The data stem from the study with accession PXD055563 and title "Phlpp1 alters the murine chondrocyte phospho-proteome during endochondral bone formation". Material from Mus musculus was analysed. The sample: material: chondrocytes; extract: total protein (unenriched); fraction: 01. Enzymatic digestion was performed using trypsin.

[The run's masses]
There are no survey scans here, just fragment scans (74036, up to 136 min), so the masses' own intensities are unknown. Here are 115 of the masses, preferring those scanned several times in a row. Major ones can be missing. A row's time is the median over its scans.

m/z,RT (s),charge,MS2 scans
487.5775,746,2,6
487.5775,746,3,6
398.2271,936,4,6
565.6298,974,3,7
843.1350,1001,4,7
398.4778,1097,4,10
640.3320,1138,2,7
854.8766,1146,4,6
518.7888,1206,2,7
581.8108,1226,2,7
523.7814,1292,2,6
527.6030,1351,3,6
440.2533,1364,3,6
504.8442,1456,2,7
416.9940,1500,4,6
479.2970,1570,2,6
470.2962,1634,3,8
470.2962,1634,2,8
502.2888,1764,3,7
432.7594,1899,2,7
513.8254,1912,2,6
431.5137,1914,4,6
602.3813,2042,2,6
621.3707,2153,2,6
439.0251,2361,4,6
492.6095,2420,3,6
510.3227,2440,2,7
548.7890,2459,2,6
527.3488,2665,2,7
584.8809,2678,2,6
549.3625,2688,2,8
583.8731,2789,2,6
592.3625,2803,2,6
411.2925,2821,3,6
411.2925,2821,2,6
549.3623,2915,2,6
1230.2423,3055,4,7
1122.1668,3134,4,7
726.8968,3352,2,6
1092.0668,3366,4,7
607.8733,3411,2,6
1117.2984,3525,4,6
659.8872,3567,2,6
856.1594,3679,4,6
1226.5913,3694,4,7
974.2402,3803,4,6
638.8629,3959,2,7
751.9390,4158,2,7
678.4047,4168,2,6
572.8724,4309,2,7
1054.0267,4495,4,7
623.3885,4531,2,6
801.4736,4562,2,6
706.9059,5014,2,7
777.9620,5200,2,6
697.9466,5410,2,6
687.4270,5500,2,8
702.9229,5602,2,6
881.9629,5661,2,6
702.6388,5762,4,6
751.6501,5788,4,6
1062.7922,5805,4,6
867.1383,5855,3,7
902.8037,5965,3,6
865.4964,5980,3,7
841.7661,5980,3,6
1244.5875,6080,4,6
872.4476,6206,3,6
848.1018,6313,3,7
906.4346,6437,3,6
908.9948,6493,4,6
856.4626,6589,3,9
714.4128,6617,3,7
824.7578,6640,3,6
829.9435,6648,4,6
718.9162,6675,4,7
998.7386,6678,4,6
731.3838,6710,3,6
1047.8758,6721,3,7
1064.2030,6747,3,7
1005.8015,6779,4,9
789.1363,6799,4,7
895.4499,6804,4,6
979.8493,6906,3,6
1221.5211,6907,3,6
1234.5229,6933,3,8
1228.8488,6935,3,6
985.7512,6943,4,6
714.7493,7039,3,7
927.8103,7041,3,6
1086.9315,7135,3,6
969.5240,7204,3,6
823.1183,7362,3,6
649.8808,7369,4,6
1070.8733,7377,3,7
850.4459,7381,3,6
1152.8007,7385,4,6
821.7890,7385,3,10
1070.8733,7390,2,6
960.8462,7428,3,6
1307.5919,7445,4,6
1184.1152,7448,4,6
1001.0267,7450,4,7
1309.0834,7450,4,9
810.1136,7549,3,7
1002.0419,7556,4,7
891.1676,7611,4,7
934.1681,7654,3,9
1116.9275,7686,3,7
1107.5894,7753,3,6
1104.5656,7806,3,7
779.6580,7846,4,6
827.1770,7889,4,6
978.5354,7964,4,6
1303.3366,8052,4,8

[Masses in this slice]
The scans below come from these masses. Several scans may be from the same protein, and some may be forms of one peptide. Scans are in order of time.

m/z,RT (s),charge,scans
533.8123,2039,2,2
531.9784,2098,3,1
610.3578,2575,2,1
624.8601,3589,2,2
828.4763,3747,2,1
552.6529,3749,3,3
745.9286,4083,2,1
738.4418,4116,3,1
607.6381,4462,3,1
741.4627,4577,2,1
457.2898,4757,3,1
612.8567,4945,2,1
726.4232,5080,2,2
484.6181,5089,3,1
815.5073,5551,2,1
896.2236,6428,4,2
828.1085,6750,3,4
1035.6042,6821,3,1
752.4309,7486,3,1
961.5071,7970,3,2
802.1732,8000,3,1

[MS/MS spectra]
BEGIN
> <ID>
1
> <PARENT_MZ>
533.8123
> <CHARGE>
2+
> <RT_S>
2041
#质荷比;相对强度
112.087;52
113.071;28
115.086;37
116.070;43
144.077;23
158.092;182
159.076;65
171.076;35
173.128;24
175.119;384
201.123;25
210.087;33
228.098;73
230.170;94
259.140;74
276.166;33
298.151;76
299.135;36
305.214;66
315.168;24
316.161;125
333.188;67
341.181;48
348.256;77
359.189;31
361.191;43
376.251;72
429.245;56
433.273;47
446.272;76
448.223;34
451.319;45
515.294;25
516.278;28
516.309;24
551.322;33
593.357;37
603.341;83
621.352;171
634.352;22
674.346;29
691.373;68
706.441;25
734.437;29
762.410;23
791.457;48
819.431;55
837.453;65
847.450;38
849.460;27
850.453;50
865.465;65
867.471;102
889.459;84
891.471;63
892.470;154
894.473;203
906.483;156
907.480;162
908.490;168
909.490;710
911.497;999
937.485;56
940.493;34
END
Potential peptides:
  (+304.21)-AGTSLGTR: 0.99
Labelled peaks:
m/z 175.12: y1
m/z 276.17: y2
m/z 333.19: y3
m/z 446.27: y4
m/z 634.35: y6
m/z 691.37: y7
m/z 376.25: b1
m/z 433.27: b2
m/z 621.35: b4
m/z 734.44: b5
m/z 791.46: b6
m/z 158.09: y1-17
m/z 259.14: y2-17
m/z 316.16: y3-17
m/z 429.25: y4-17
m/z 515.29: y5-18
m/z 516.28: y5-17
m/z 674.35: y7-17
m/z 516.31: b3-18
m/z 603.34: b4-18
m/z 348.26: a1
m/z 593.36: a4
m/z 706.44: a5
m/z 112.09: immonium R-17
m/z 305.21: intact tag

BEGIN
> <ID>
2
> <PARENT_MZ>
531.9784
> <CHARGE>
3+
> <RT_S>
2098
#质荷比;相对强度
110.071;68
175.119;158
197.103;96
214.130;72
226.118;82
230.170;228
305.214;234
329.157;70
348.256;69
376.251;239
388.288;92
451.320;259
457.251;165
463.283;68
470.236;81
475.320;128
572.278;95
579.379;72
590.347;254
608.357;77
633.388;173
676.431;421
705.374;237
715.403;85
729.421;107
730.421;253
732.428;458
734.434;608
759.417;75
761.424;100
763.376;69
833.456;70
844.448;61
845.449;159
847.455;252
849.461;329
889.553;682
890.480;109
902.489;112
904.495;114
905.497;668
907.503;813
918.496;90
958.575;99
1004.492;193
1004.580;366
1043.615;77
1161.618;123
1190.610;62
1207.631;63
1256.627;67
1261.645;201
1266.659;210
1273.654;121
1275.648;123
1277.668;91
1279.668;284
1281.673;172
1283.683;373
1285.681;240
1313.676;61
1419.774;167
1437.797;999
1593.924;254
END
Potential peptides:
  (+304.21)-AVDN(+0.98)GRPQK(+304.21): 0.99
Labelled peaks:
m/z 451.32: y1
m/z 579.38: y2
m/z 676.43: y3
m/z 889.55: y5
m/z 1004.58: y6
m/z 376.25: b1
m/z 475.32: b2
m/z 590.35: b3
m/z 705.37: b4
m/z 918.50: b6
m/z 348.26: a1
m/z 1593.92: precursor
m/z 329.16: int N(+0.98)GR
m/z 305.21: intact tag

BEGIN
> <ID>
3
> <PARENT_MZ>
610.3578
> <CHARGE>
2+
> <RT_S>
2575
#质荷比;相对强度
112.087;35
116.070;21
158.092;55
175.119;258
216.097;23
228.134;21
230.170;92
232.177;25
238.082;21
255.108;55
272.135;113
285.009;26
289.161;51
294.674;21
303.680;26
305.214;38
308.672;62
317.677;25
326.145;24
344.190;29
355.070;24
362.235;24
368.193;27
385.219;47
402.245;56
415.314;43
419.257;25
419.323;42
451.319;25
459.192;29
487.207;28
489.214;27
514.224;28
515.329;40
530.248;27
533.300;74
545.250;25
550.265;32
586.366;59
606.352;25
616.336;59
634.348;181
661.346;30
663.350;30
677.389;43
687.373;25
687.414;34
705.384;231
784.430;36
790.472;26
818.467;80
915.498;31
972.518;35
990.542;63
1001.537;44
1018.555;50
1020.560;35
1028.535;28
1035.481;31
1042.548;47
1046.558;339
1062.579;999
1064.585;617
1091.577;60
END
Potential peptides:
  (+304.21)-GGNTAILNR: 0.99
Labelled peaks:
m/z 175.12: y1
m/z 289.16: y2
m/z 402.25: y3
m/z 515.33: y4
m/z 586.37: y5
m/z 687.41: y6
m/z 362.24: b1
m/z 419.26: b2
m/z 533.30: b3
m/z 634.35: b4
m/z 705.38: b5
m/z 818.47: b6
m/z 158.09: y1-17
m/z 272.14: y2-17
m/z 385.22: y3-17
m/z 784.43: y7-17
m/z 616.34: b4-18
m/z 687.37: b5-18
m/z 606.35: a4
m/z 677.39: a5
m/z 790.47: a6
m/z 112.09: immonium R-17
m/z 305.21: intact tag

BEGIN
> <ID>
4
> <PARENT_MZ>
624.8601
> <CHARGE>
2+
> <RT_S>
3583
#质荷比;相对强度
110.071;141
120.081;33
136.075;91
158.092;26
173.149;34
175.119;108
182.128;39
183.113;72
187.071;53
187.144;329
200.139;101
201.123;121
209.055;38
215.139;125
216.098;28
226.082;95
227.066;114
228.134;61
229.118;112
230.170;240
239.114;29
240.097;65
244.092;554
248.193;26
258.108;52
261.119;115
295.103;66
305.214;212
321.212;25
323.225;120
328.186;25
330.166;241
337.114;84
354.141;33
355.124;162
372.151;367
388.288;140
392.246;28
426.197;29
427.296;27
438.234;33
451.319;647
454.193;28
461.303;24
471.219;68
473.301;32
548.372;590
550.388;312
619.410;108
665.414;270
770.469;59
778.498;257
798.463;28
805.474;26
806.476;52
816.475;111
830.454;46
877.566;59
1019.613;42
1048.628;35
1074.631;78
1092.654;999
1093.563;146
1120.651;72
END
Potential peptides:
  DQQVLDVK(+304.21): 0.99
Labelled peaks:
m/z 451.32: y1
m/z 550.39: y2
m/z 665.41: y3
m/z 778.50: y4
m/z 877.57: y5
m/z 244.09: b2
m/z 372.15: b3
m/z 471.22: b4
m/z 226.08: b2-18
m/z 227.07: b2-17
m/z 354.14: b3-18
m/z 355.12: b3-17
m/z 454.19: b4-17
m/z 216.10: a2
m/z 328.19: int VLD
m/z 305.21: intact tag

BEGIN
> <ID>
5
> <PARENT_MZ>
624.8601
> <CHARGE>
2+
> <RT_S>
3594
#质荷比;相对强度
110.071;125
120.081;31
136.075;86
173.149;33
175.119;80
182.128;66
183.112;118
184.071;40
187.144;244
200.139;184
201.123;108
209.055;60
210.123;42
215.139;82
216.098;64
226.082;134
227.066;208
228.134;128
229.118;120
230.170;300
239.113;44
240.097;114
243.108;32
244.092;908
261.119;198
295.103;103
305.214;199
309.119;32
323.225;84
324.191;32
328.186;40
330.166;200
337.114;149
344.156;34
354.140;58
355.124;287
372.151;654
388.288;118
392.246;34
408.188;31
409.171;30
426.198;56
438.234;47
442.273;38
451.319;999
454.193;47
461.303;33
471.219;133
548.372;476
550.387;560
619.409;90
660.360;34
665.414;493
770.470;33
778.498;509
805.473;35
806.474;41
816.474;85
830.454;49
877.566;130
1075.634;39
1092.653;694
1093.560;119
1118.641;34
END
The same precursor as scan 4 and at about the same time. Recurring here: that scan's b2, b3, b4, y1, y2, y3, y4 and y5.
Potential peptides:
  DQQVLDVK(+304.21): 0.99
Labelled peaks:
m/z 451.32: y1
m/z 550.39: y2
m/z 665.41: y3
m/z 778.50: y4
m/z 877.57: y5
m/z 244.09: b2
m/z 372.15: b3
m/z 471.22: b4
m/z 226.08: b2-18
m/z 227.07: b2-17
m/z 354.14: b3-18
m/z 355.12: b3-17
m/z 454.19: b4-17
m/z 216.10: a2
m/z 344.16: a3
m/z 200.14: int QV-28
m/z 201.12: int LD-28
m/z 228.13: int QV
m/z 229.12: int LD
m/z 328.19: int VLD
m/z 305.21: intact tag

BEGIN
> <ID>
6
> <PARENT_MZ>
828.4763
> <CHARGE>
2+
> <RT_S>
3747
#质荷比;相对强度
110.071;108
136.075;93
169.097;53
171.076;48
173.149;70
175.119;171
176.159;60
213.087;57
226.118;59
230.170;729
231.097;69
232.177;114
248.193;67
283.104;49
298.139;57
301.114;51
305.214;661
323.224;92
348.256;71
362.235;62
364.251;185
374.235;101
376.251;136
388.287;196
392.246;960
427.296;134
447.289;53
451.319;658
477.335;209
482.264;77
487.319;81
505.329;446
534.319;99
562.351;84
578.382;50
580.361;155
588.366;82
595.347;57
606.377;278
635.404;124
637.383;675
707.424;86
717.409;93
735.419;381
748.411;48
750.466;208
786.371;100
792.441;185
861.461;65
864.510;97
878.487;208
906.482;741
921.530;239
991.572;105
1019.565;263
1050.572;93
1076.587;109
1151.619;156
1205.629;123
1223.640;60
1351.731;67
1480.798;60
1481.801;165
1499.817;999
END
Potential peptides:
  (+304.21)-SITEGNIGEK(+304.21): 0.99
Labelled peaks:
m/z 451.32: y1
m/z 580.36: y2
m/z 637.38: y3
m/z 750.47: y4
m/z 864.51: y5
m/z 921.53: y6
m/z 1050.57: y7
m/z 1151.62: y8
m/z 392.25: b1
m/z 505.33: b2
m/z 606.38: b3
m/z 735.42: b4
m/z 792.44: b5
m/z 906.48: b6
m/z 1019.57: b7
m/z 1076.59: b8
m/z 1205.63: b9
m/z 562.35: y2-18
m/z 487.32: b2-18
m/z 588.37: b3-18
m/z 717.41: b4-18
m/z 364.25: a1
m/z 477.34: a2
m/z 578.38: a3
m/z 707.42: a4
m/z 878.49: a6
m/z 991.57: a7
m/z 213.09: int TE-18
m/z 231.10: int TE
m/z 283.10: int EGN-18
m/z 301.11: int EGN
m/z 305.21: intact tag

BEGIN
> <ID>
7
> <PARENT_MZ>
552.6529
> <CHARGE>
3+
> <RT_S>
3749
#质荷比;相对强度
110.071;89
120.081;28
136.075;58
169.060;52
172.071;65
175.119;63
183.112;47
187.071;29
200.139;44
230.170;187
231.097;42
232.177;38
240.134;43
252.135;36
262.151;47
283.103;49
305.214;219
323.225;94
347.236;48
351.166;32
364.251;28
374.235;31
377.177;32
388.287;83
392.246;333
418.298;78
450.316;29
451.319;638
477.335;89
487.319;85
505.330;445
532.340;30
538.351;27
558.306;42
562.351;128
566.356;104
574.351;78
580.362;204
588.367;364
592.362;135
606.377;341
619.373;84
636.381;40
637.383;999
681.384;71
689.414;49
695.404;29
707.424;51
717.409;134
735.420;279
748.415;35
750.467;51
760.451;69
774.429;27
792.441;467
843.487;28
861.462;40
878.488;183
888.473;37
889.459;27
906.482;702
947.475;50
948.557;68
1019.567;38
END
The same neutral mass as scan 6, at another charge and at about the same time. The peaks in common include that scan's b4, b5, b6, b7, y1, y2, y3 and y4.
Potential peptides:
  (+304.21)-SITEGNIGEK(+304.21): 0.99
Labelled peaks:
m/z 451.32: y1
m/z 580.36: y2
m/z 637.38: y3
m/z 750.47: y4
m/z 392.25: b1
m/z 505.33: b2
m/z 606.38: b3
m/z 735.42: b4
m/z 792.44: b5
m/z 906.48: b6
m/z 1019.57: b7
m/z 562.35: y2-18
m/z 619.37: y3-18
m/z 487.32: b2-18
m/z 588.37: b3-18
m/z 717.41: b4-18
m/z 774.43: b5-18
m/z 888.47: b6-18
m/z 889.46: b6-17
m/z 364.25: a1
m/z 477.34: a2
m/z 707.42: a4
m/z 878.49: a6
m/z 169.06: int EG-18
m/z 172.07: int GN
m/z 187.07: int EG
m/z 231.10: int TE
m/z 305.21: intact tag

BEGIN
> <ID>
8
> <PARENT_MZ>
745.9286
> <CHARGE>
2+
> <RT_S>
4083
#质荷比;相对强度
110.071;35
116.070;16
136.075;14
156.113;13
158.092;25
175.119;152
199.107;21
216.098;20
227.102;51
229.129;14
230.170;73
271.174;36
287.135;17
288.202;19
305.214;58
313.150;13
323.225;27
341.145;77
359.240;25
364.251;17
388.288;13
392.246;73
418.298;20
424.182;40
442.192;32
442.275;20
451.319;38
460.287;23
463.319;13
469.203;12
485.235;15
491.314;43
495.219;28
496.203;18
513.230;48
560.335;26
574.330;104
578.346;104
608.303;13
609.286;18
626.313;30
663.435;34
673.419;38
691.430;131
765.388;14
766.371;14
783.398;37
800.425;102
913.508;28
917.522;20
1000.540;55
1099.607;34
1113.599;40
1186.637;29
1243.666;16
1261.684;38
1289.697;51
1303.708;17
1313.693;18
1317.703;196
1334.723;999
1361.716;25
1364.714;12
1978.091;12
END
Potential peptides:
  (+304.21)-SVSLPENTAIR: 0.99
Labelled peaks:
m/z 175.12: y1
m/z 288.20: y2
m/z 359.24: y3
m/z 460.29: y4
m/z 574.33: y5
m/z 800.43: y7
m/z 913.51: y8
m/z 1000.54: y9
m/z 1099.61: y10
m/z 392.25: b1
m/z 491.31: b2
m/z 578.35: b3
m/z 691.43: b4
m/z 917.52: b6
m/z 158.09: y1-17
m/z 271.17: y2-17
m/z 442.28: y4-18
m/z 783.40: y7-17
m/z 560.34: b3-18
m/z 673.42: b4-18
m/z 364.25: a1
m/z 463.32: a2
m/z 663.44: a4
m/z 287.14: int NTA
m/z 341.15: int PEN
m/z 442.19: int PENT
m/z 513.23: int PENTA
m/z 626.31: int PENTAI
m/z 305.21: intact tag

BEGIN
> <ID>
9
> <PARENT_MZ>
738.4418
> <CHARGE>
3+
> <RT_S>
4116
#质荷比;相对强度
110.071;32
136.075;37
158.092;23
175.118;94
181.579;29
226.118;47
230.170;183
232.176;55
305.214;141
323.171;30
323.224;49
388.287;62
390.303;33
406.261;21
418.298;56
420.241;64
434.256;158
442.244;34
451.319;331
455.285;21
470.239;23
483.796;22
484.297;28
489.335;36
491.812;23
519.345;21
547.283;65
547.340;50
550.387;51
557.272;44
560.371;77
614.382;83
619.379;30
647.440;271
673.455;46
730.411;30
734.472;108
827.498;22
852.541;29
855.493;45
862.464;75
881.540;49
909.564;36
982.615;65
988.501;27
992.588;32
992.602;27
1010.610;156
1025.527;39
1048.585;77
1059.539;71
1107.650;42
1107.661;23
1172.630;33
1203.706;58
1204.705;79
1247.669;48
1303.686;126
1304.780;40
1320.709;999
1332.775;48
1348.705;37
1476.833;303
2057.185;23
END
Potential peptides:
  (+304.21)-DK(+304.21)GTPPQFSPVK(+304.21): 0.99
Labelled peaks:
m/z 451.32: y1
m/z 550.39: y2
m/z 647.44: y3
m/z 734.47: y4
m/z 881.54: y5
m/z 1203.71: y8
m/z 420.24: b1
m/z 852.54: b2
m/z 909.56: b3
m/z 455.29: b3^2
m/z 1010.61: b4
m/z 1107.66: b5
m/z 1204.71: b6
m/z 1332.78: b7
m/z 992.60: b4-18
m/z 982.62: a4
m/z 1304.78: a7
m/z 323.17: int PPQ
m/z 470.24: int PPQF
m/z 557.27: int PPQFS
m/z 305.21: intact tag
Apparently also in the isolation window: (+304.21)-LAAIQESGVER [z=2] - y1 175.12, b2 489.34, y5 547.28, b3 560.37, b4 673.46, y9 988.50, y10 1059.54

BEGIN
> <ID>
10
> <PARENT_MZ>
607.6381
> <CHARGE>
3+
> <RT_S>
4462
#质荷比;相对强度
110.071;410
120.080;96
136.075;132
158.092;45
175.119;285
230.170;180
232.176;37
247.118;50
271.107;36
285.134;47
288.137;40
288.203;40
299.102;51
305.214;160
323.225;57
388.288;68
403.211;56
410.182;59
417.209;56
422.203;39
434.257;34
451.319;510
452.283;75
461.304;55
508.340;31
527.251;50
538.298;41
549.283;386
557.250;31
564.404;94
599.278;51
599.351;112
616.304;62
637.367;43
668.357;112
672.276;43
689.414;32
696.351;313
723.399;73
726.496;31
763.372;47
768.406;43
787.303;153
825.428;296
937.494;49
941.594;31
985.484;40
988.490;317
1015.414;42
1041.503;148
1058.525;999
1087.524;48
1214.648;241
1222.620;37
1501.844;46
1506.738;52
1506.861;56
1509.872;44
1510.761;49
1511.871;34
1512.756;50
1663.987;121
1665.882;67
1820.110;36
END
Potential peptides:
  (+304.21)-EDFHYGMVVTYR: 0.99
Labelled peaks:
m/z 175.12: y1
m/z 538.30: y4
m/z 637.37: y5
m/z 768.41: y6
m/z 825.43: y7
m/z 988.49: y8
m/z 434.26: b1
m/z 549.28: b2
m/z 696.35: b3
m/z 417.21: b4^2
m/z 527.25: b6^2
m/z 158.09: y1-17
m/z 422.20: y3-17
m/z 668.36: a3
m/z 288.14: int GMV
m/z 110.07: immonium H
m/z 120.08: immonium F
m/z 136.08: immonium Y
m/z 305.21: intact tag

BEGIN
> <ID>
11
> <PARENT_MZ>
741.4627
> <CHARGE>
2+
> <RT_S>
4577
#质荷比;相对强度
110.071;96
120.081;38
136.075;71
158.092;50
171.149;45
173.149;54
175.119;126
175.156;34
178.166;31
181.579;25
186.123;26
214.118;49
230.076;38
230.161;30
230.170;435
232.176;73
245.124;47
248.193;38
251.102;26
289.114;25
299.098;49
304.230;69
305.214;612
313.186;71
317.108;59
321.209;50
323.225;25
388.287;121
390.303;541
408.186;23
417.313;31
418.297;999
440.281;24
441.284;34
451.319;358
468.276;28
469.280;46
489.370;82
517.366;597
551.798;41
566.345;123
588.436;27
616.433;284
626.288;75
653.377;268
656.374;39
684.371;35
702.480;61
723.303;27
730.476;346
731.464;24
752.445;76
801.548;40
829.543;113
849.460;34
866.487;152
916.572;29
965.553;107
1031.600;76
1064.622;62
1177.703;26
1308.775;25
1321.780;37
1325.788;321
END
Potential peptides:
  (+304.21)-IVVNVSDK(+304.21): 0.99
Labelled peaks:
m/z 451.32: y1
m/z 566.35: y2
m/z 653.38: y3
m/z 752.45: y4
m/z 866.49: y5
m/z 965.55: y6
m/z 1064.62: y7
m/z 418.30: b1
m/z 517.37: b2
m/z 616.43: b3
m/z 730.48: b4
m/z 829.54: b5
m/z 916.57: b6
m/z 1031.60: b7
m/z 849.46: y5-17
m/z 390.30: a1
m/z 489.37: a2
m/z 588.44: a3
m/z 702.48: a4
m/z 801.55: a5
m/z 186.12: int VN-28
m/z 214.12: int VN
m/z 313.19: int VVN
m/z 305.21: intact tag

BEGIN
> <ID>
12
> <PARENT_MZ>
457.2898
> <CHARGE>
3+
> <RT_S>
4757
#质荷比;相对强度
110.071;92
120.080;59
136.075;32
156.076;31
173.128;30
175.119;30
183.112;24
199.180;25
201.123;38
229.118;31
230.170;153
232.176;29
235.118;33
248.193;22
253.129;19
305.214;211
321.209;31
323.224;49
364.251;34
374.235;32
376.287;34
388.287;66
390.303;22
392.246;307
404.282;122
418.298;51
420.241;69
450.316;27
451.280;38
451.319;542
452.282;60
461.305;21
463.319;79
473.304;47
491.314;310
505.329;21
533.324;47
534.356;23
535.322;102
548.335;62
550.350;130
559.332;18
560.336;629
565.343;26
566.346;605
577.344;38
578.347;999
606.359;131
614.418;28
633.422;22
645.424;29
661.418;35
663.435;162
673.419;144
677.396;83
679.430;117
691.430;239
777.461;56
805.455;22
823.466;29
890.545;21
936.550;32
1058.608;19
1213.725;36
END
Potential peptides:
  (+304.21)-SVSLLDK(+304.21): 0.99
Labelled peaks:
m/z 451.32: y1
m/z 566.35: y2
m/z 679.43: y3
m/z 392.25: b1
m/z 491.31: b2
m/z 578.35: b3
m/z 691.43: b4
m/z 548.34: y2-18
m/z 661.42: y3-18
m/z 473.30: b2-18
m/z 560.34: b3-18
m/z 673.42: b4-18
m/z 364.25: a1
m/z 463.32: a2
m/z 550.35: a3
m/z 663.44: a4
m/z 173.13: int SL-28
m/z 183.11: int SL-18
m/z 201.12: int SL
m/z 229.12: int LD
m/z 305.21: intact tag

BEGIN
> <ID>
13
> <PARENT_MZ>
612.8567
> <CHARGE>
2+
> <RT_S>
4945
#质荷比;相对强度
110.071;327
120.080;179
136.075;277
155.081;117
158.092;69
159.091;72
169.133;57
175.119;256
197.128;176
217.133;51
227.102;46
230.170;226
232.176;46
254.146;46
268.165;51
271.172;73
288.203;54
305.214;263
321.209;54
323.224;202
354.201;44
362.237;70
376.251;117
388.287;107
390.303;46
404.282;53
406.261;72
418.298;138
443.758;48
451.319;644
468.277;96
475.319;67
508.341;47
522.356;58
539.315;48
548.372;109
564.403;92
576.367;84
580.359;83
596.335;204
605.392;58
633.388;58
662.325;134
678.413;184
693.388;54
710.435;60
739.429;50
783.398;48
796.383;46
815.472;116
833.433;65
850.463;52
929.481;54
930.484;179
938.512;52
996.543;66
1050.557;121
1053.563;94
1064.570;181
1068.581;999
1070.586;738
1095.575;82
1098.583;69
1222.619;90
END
Potential peptides:
  (+304.21)-AYGPPFLR: 0.98
Labelled peaks:
m/z 175.12: y1
m/z 288.20: y2
m/z 376.25: b1
m/z 539.32: b2
m/z 596.34: b3
m/z 693.39: b4
m/z 158.09: y1-17
m/z 120.08: immonium F
m/z 136.08: immonium Y
m/z 305.21: intact tag

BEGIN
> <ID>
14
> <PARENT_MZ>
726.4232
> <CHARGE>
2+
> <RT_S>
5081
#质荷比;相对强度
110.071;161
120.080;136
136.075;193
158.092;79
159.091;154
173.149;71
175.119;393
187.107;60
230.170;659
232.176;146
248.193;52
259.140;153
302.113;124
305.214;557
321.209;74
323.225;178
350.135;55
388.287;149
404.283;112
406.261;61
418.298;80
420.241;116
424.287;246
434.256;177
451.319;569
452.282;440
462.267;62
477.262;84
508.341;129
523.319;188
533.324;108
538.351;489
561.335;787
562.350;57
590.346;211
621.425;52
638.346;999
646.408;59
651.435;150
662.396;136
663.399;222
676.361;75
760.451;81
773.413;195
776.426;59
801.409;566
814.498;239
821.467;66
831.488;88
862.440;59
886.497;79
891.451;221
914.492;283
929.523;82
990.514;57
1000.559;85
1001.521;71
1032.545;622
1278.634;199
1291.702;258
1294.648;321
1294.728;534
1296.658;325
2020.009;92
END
Potential peptides:
  (+304.21)-FADYISK(+304.21): 0.99
Labelled peaks:
m/z 451.32: y1
m/z 538.35: y2
m/z 651.44: y3
m/z 814.50: y4
m/z 929.52: y5
m/z 1000.56: y6
m/z 452.28: b1
m/z 523.32: b2
m/z 638.35: b3
m/z 801.41: b4
m/z 914.49: b5
m/z 1001.52: b6
m/z 424.29: a1
m/z 773.41: a4
m/z 886.50: a5
m/z 350.14: int ADY
m/z 120.08: immonium F
m/z 136.08: immonium Y
m/z 305.21: intact tag
Apparently also in the isolation window: (+304.21)-EVLNALGK(+304.21) [z=2] - y2 508.34, b2 533.32, y3 621.43, b3 646.41, b4 760.45, b5 831.49

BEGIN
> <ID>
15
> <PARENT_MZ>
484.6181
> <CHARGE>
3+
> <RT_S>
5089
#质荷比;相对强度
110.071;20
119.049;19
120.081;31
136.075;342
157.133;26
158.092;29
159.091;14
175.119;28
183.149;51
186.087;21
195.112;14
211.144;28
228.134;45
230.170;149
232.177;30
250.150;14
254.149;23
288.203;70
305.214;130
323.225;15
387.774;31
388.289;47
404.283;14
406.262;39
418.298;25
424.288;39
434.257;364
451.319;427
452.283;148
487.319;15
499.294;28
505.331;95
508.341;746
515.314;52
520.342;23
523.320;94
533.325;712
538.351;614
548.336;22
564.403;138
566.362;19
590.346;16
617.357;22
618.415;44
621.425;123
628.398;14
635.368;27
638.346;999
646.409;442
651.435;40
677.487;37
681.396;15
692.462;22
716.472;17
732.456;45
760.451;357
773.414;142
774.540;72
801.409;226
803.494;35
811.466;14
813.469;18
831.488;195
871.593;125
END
Same neutral mass as scan 14, in a different charge state and at about the same time. The peaks in common include that scan's b1, b2, b3, b4, y1, y2 and y3.
Potential peptides:
  (+304.21)-FADYISK(+304.21): 0.98
Labelled peaks:
m/z 451.32: y1
m/z 538.35: y2
m/z 651.44: y3
m/z 452.28: b1
m/z 523.32: b2
m/z 638.35: b3
m/z 801.41: b4
m/z 520.34: y2-18
m/z 424.29: a1
m/z 773.41: a4
m/z 120.08: immonium F
m/z 136.08: immonium Y
m/z 305.21: intact tag

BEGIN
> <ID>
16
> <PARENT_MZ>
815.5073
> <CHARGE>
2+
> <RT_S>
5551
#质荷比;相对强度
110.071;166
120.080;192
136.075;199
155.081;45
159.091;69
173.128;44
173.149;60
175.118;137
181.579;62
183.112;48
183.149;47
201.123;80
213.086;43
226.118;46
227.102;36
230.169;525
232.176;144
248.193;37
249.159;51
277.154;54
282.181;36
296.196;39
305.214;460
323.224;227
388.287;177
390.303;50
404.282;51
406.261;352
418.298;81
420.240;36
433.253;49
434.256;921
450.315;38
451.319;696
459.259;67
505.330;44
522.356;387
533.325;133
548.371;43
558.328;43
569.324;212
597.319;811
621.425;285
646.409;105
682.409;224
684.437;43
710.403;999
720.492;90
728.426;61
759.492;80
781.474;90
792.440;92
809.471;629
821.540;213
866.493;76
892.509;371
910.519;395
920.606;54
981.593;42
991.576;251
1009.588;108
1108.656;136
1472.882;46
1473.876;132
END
Potential peptides:
  (+304.21)-EYLVTVVAK(+304.21): 0.99
Labelled peaks:
m/z 451.32: y1
m/z 522.36: y2
m/z 621.43: y3
m/z 720.49: y4
m/z 821.54: y5
m/z 920.61: y6
m/z 434.26: b1
m/z 597.32: b2
m/z 710.40: b3
m/z 809.47: b4
m/z 910.52: b5
m/z 1009.59: b6
m/z 1108.66: b7
m/z 505.33: y2-17
m/z 892.51: b5-18
m/z 991.58: b6-18
m/z 406.26: a1
m/z 569.32: a2
m/z 682.41: a3
m/z 781.47: a4
m/z 981.59: a6
m/z 173.13: int VT-28
m/z 183.11: int VT-18
m/z 201.12: int VT
m/z 249.16: int YL-28
m/z 277.15: int YL
m/z 136.08: immonium Y
m/z 305.21: intact tag

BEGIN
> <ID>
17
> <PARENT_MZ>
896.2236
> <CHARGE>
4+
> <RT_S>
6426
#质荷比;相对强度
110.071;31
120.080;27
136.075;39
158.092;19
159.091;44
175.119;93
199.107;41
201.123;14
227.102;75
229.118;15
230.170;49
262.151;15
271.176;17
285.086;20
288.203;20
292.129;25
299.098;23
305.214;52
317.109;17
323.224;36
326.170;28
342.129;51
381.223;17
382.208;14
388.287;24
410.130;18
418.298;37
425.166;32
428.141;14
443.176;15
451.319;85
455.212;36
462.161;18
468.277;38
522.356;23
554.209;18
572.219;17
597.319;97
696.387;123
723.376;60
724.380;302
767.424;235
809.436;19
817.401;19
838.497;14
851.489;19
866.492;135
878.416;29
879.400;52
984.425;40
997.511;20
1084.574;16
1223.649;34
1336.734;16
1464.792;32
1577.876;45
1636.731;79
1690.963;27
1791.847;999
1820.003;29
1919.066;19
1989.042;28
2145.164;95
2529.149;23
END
Potential peptides:
  (+304.21)-YEVAVPEDTEPEVEILQISAVDRDEK(+304.21): 0.99
Labelled peaks:
m/z 451.32: y1
m/z 851.49: y4
m/z 1223.65: y8
m/z 1336.73: y9
m/z 1464.79: y10
m/z 1577.88: y11
m/z 1690.96: y12
m/z 1820.00: y13
m/z 1919.07: y14
m/z 2145.16: y16
m/z 468.28: b1
m/z 597.32: b2
m/z 696.39: b3
m/z 767.42: b4
m/z 866.49: b5
m/z 838.50: a5
m/z 326.17: int VPE
m/z 342.13: int PED
m/z 443.18: int PEDT
m/z 455.21: int EPEV
m/z 572.22: int PEDTE
m/z 136.08: immonium Y
m/z 305.21: intact tag

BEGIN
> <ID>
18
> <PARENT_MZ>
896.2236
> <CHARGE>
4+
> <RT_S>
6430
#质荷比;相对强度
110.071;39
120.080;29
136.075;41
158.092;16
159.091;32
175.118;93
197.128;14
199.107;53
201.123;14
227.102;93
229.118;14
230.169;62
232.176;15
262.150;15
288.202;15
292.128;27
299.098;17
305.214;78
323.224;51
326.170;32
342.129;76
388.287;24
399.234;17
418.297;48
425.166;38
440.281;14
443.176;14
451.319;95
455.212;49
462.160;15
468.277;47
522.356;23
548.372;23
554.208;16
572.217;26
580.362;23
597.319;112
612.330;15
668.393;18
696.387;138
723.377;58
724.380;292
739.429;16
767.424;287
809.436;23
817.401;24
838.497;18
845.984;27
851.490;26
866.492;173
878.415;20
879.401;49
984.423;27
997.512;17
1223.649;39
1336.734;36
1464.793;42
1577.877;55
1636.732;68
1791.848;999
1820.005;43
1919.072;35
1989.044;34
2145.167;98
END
The same precursor as scan 17 and at about the same time. Recurring here: scan 17's y4, y8, y9, y10, y11, y13, y14 and y16.
Potential peptides:
  (+304.21)-YEVAVPEDTEPEVEILQISAVDRDEK(+304.21): 0.99
Labelled peaks:
m/z 451.32: y1
m/z 580.36: y2
m/z 851.49: y4
m/z 1223.65: y8
m/z 612.33: y8^2
m/z 1336.73: y9
m/z 1464.79: y10
m/z 1577.88: y11
m/z 845.98: y12^2
m/z 1820.01: y13
m/z 1919.07: y14
m/z 2145.17: y16
m/z 468.28: b1
m/z 597.32: b2
m/z 696.39: b3
m/z 767.42: b4
m/z 866.49: b5
m/z 440.28: a1
m/z 668.39: a3
m/z 739.43: a4
m/z 838.50: a5
m/z 197.13: int VP
m/z 199.11: int PE-28
m/z 201.12: int IS
m/z 227.10: int PE
m/z 229.12: int EV
m/z 326.17: int VPE
m/z 342.13: int PED
m/z 443.18: int PEDT
m/z 455.21: int EPEV
m/z 572.22: int PEDTE
m/z 136.08: immonium Y
m/z 305.21: intact tag

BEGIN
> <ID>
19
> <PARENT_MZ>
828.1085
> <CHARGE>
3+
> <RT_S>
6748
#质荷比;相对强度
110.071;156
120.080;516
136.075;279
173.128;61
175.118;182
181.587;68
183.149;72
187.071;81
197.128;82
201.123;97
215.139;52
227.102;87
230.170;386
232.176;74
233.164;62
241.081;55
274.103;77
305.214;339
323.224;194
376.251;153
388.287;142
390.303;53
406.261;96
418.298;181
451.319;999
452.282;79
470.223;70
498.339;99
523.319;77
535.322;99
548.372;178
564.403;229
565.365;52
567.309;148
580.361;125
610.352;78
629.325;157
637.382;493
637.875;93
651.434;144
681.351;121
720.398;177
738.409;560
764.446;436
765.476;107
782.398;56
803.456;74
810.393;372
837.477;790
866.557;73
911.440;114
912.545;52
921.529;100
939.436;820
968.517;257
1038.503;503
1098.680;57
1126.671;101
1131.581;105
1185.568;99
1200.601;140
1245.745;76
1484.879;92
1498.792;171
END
Compared with scan 6, the neutral mass is about 826.37 Da heavier. The peaks in common include that scan's y1, y2, y3 and y6.
Potential peptides:
  (+304.21)-AFSQVMYSITEGNIGEK(+304.21): 0.99
Labelled peaks:
m/z 451.32: y1
m/z 580.36: y2
m/z 637.38: y3
m/z 921.53: y6
m/z 376.25: b1
m/z 523.32: b2
m/z 610.35: b3
m/z 738.41: b4
m/z 837.48: b5
m/z 968.52: b6
m/z 1131.58: b7
m/z 567.31: y8-18^2
m/z 720.40: b4-18
m/z 1200.60: b8-18
m/z 173.13: int SI-28
m/z 187.07: int EG
m/z 197.13: int IT-18
m/z 201.12: int SI
m/z 215.14: int IT
m/z 120.08: immonium F
m/z 136.08: immonium Y
m/z 305.21: intact tag

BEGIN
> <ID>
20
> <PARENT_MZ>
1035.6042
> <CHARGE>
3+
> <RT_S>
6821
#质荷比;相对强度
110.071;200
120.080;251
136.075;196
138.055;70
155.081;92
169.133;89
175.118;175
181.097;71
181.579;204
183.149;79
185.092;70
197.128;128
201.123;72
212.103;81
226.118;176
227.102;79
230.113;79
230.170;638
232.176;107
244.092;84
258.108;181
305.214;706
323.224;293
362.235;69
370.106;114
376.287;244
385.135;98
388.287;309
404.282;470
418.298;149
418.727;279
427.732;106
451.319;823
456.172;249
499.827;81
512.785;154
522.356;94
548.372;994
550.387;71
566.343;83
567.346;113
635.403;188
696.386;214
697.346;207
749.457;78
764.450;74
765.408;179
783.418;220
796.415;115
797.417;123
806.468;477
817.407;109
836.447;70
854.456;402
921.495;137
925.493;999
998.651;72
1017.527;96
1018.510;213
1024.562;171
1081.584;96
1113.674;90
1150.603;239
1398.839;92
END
Potential peptides:
  (+304.21)-VYESAAVGSVVLQVTALDK(+304.21)DK(+304.21): 0.99
Labelled peaks:
m/z 451.32: y1
m/z 566.34: y2
m/z 998.65: y3
m/z 499.83: y3^2
m/z 1113.67: y4
m/z 1398.84: y7
m/z 749.46: y8^2
m/z 404.28: b1
m/z 567.35: b2
m/z 696.39: b3
m/z 783.42: b4
m/z 854.46: b5
m/z 925.49: b6
m/z 1024.56: b7
m/z 1081.58: b8
m/z 765.41: b4-18
m/z 836.45: b5-18
m/z 1150.60: b9-18
m/z 376.29: a1
m/z 212.10: int SAA-18
m/z 230.11: int SAA
m/z 136.08: immonium Y
m/z 305.21: intact tag

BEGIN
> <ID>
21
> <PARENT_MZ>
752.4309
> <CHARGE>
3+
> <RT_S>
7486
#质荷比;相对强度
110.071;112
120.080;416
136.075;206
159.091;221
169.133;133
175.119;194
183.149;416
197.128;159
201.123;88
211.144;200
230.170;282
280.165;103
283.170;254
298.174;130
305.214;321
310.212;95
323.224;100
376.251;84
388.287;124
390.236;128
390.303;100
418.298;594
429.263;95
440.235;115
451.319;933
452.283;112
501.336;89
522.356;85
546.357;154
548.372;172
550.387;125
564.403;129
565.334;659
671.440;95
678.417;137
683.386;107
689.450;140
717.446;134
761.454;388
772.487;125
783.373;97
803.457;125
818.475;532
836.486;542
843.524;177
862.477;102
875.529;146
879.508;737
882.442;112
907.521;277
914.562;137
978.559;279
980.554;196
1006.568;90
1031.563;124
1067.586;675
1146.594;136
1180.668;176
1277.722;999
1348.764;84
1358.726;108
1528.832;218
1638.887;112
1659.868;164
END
Potential peptides:
  (+304.21)-LM(+15.99)ITGAAPISTPVLTFFR: 0.99
Labelled peaks:
m/z 175.12: y1
m/z 683.39: y5
m/z 879.51: y7
m/z 980.55: y8
m/z 1067.59: y9
m/z 1180.67: y10
m/z 1277.72: y11
m/z 1348.76: y12
m/z 418.30: b1
m/z 565.33: b2
m/z 678.42: b3
m/z 836.49: b5
m/z 907.52: b6
m/z 978.56: b7
m/z 862.48: y7-17
m/z 501.34: b2-64
m/z 761.45: b4-18
m/z 772.49: b5-64
m/z 818.48: b5-18
m/z 843.52: b6-64
m/z 914.56: b7-64
m/z 390.30: a1
m/z 169.13: int PV-28
m/z 183.15: int PI-28
m/z 197.13: int PV
m/z 201.12: int IS
m/z 211.14: int PI
m/z 280.17: int PIS-18
m/z 298.17: int PIS
m/z 310.21: int PVL
m/z 120.08: immonium F
m/z 305.21: intact tag

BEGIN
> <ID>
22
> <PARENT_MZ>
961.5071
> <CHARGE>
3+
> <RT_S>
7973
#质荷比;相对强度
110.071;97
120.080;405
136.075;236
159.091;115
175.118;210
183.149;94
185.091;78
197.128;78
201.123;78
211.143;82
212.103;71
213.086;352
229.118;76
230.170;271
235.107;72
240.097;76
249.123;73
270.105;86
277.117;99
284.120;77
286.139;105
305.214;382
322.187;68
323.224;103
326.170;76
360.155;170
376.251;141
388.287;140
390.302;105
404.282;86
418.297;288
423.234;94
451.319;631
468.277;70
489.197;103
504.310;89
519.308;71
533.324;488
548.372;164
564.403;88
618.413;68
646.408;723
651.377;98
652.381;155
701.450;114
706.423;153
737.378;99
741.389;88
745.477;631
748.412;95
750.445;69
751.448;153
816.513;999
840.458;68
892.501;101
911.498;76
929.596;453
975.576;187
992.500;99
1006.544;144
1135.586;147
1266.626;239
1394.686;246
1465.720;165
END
Potential peptides:
  (+304.21)-LDLVAIPDFEAGAMENWGLLTFR: 0.99
Labelled peaks:
m/z 175.12: y1
m/z 322.19: y2
m/z 423.23: y3
m/z 706.42: y6
m/z 892.50: y7
m/z 1006.54: y8
m/z 1135.59: y9
m/z 1266.63: y10
m/z 1394.69: y12
m/z 1465.72: y13
m/z 418.30: b1
m/z 533.32: b2
m/z 646.41: b3
m/z 745.48: b4
m/z 816.51: b5
m/z 929.60: b6
m/z 390.30: a1
m/z 618.41: a3
m/z 183.15: int IP-28
m/z 185.09: int PD-28
m/z 201.12: int DL-28
m/z 211.14: int IP
m/z 213.09: int PD
m/z 229.12: int DL
m/z 249.12: int TF
m/z 277.12: int FE
m/z 326.17: int IPD
m/z 360.16: int PDF
m/z 489.20: int PDFE
m/z 120.08: immonium F
m/z 159.09: immonium W
m/z 305.21: intact tag

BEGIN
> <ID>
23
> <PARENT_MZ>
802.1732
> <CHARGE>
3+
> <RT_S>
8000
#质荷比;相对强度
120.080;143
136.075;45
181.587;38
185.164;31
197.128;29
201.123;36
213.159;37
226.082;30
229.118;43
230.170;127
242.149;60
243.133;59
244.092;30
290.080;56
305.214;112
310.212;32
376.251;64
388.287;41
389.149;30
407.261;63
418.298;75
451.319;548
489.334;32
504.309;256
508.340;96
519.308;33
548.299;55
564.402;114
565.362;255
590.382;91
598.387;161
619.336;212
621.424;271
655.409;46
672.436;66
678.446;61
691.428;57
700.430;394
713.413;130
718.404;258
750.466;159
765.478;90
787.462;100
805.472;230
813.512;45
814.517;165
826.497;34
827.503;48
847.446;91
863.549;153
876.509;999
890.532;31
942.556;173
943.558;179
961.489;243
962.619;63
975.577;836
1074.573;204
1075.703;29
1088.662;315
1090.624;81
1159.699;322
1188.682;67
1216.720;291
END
Potential peptides:
  (+304.21)-IATTNAVIAGLIVLEGLK(+304.21): 0.99
Labelled peaks:
m/z 451.32: y1
m/z 564.40: y2
m/z 621.42: y3
m/z 750.47: y4
m/z 863.55: y5
m/z 962.62: y6
m/z 1075.70: y7
m/z 418.30: b1
m/z 489.33: b2
m/z 590.38: b3
m/z 691.43: b4
m/z 805.47: b5
m/z 876.51: b6
m/z 975.58: b7
m/z 1088.66: b8
m/z 1159.70: b9
m/z 1216.72: b10
m/z 787.46: b5-18
m/z 185.16: int VI-28
m/z 213.16: int VI
m/z 242.15: int IAG
m/z 243.13: int LE
m/z 305.21: intact tag

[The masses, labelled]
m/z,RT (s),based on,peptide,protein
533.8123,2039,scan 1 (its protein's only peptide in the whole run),(+304.21)-AGTSLGTR,Ndufa4l2 (rests on one peptide)
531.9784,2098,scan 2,(+304.21)-AVDN(+0.98)GRPQK(+304.21),Fat1
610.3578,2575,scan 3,(+304.21)-GGNTAILNR,Fat1
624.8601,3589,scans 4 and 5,DQQVLDVK(+304.21),Uba2
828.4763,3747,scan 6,(+304.21)-SITEGNIGEK(+304.21),Fat1
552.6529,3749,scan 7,(+304.21)-SITEGNIGEK(+304.21),Fat1
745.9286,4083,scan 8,(+304.21)-SVSLPENTAIR,Fat1
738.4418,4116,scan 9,(+304.21)-DK(+304.21)GTPPQFSPVK(+304.21),Fat1
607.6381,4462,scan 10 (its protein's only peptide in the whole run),(+304.21)-EDFHYGMVVTYR,Cr1l (rests on one peptide)
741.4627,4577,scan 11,(+304.21)-IVVNVSDK(+304.21),Fat1
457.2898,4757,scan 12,(+304.21)-SVSLLDK(+304.21),Lnpep (or a close relative)
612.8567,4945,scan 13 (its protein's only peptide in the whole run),(+304.21)-AYGPPFLR,Mxra8 (rests on one peptide)
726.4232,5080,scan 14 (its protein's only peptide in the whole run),(+304.21)-FADYISK(+304.21),Arl6ip5 (rests on one peptide)
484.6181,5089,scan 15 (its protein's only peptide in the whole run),(+304.21)-FADYISK(+304.21),Arl6ip5 (rests on one peptide)
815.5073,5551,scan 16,(+304.21)-EYLVTVVAK(+304.21),Fat1
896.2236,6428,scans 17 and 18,(+304.21)-YEVAVPEDTEPEVEILQISAVDRDEK(+304.21),Fat1
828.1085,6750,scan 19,(+304.21)-AFSQVMYSITEGNIGEK(+304.21),Fat1
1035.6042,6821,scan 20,(+304.21)-VYESAAVGSVVLQVTALDK(+304.21)DK(+304.21),Fat1
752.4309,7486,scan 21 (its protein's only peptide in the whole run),(+304.21)-LM(+15.99)ITGAAPISTPVLTFFR,Acsl5 (rests on one peptide)
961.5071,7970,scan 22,(+304.21)-LDLVAIPDFEAGAMENWGLLTFR,Lnpep
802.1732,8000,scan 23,(+304.21)-IATTNAVIAGLIVLEGLK(+304.21),Uba2

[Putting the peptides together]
- Scans 2, 3, 6, 7, 8, 9, 11, 16, 17, 18, 19 and 20: 10 peptides of FAT atypical cadherin 1 (Fat1, A0A1L1SQU7). These scans cover residues 103-111, 156-166, 341-352, 1329-1337, 1486-1511, 1573-1580, 1596-1616, 1935-1951 and 2174-2182 of its 4645 residues.
- Scans 4, 5 and 23: 2 peptides of SUMO-activating enzyme subunit 2 (Uba2, Q9Z1F9). These scans cover residues 307-314 and 385-402 of its 638 residues.
- Scans 12 and 22: 2 peptides of Leucyl-cystinyl aminopeptidase (Lnpep, Q8C129). These scans cover residues 417-439 and 670-676 of its 1025 residues. 1 of the peptides could also come from a close relative.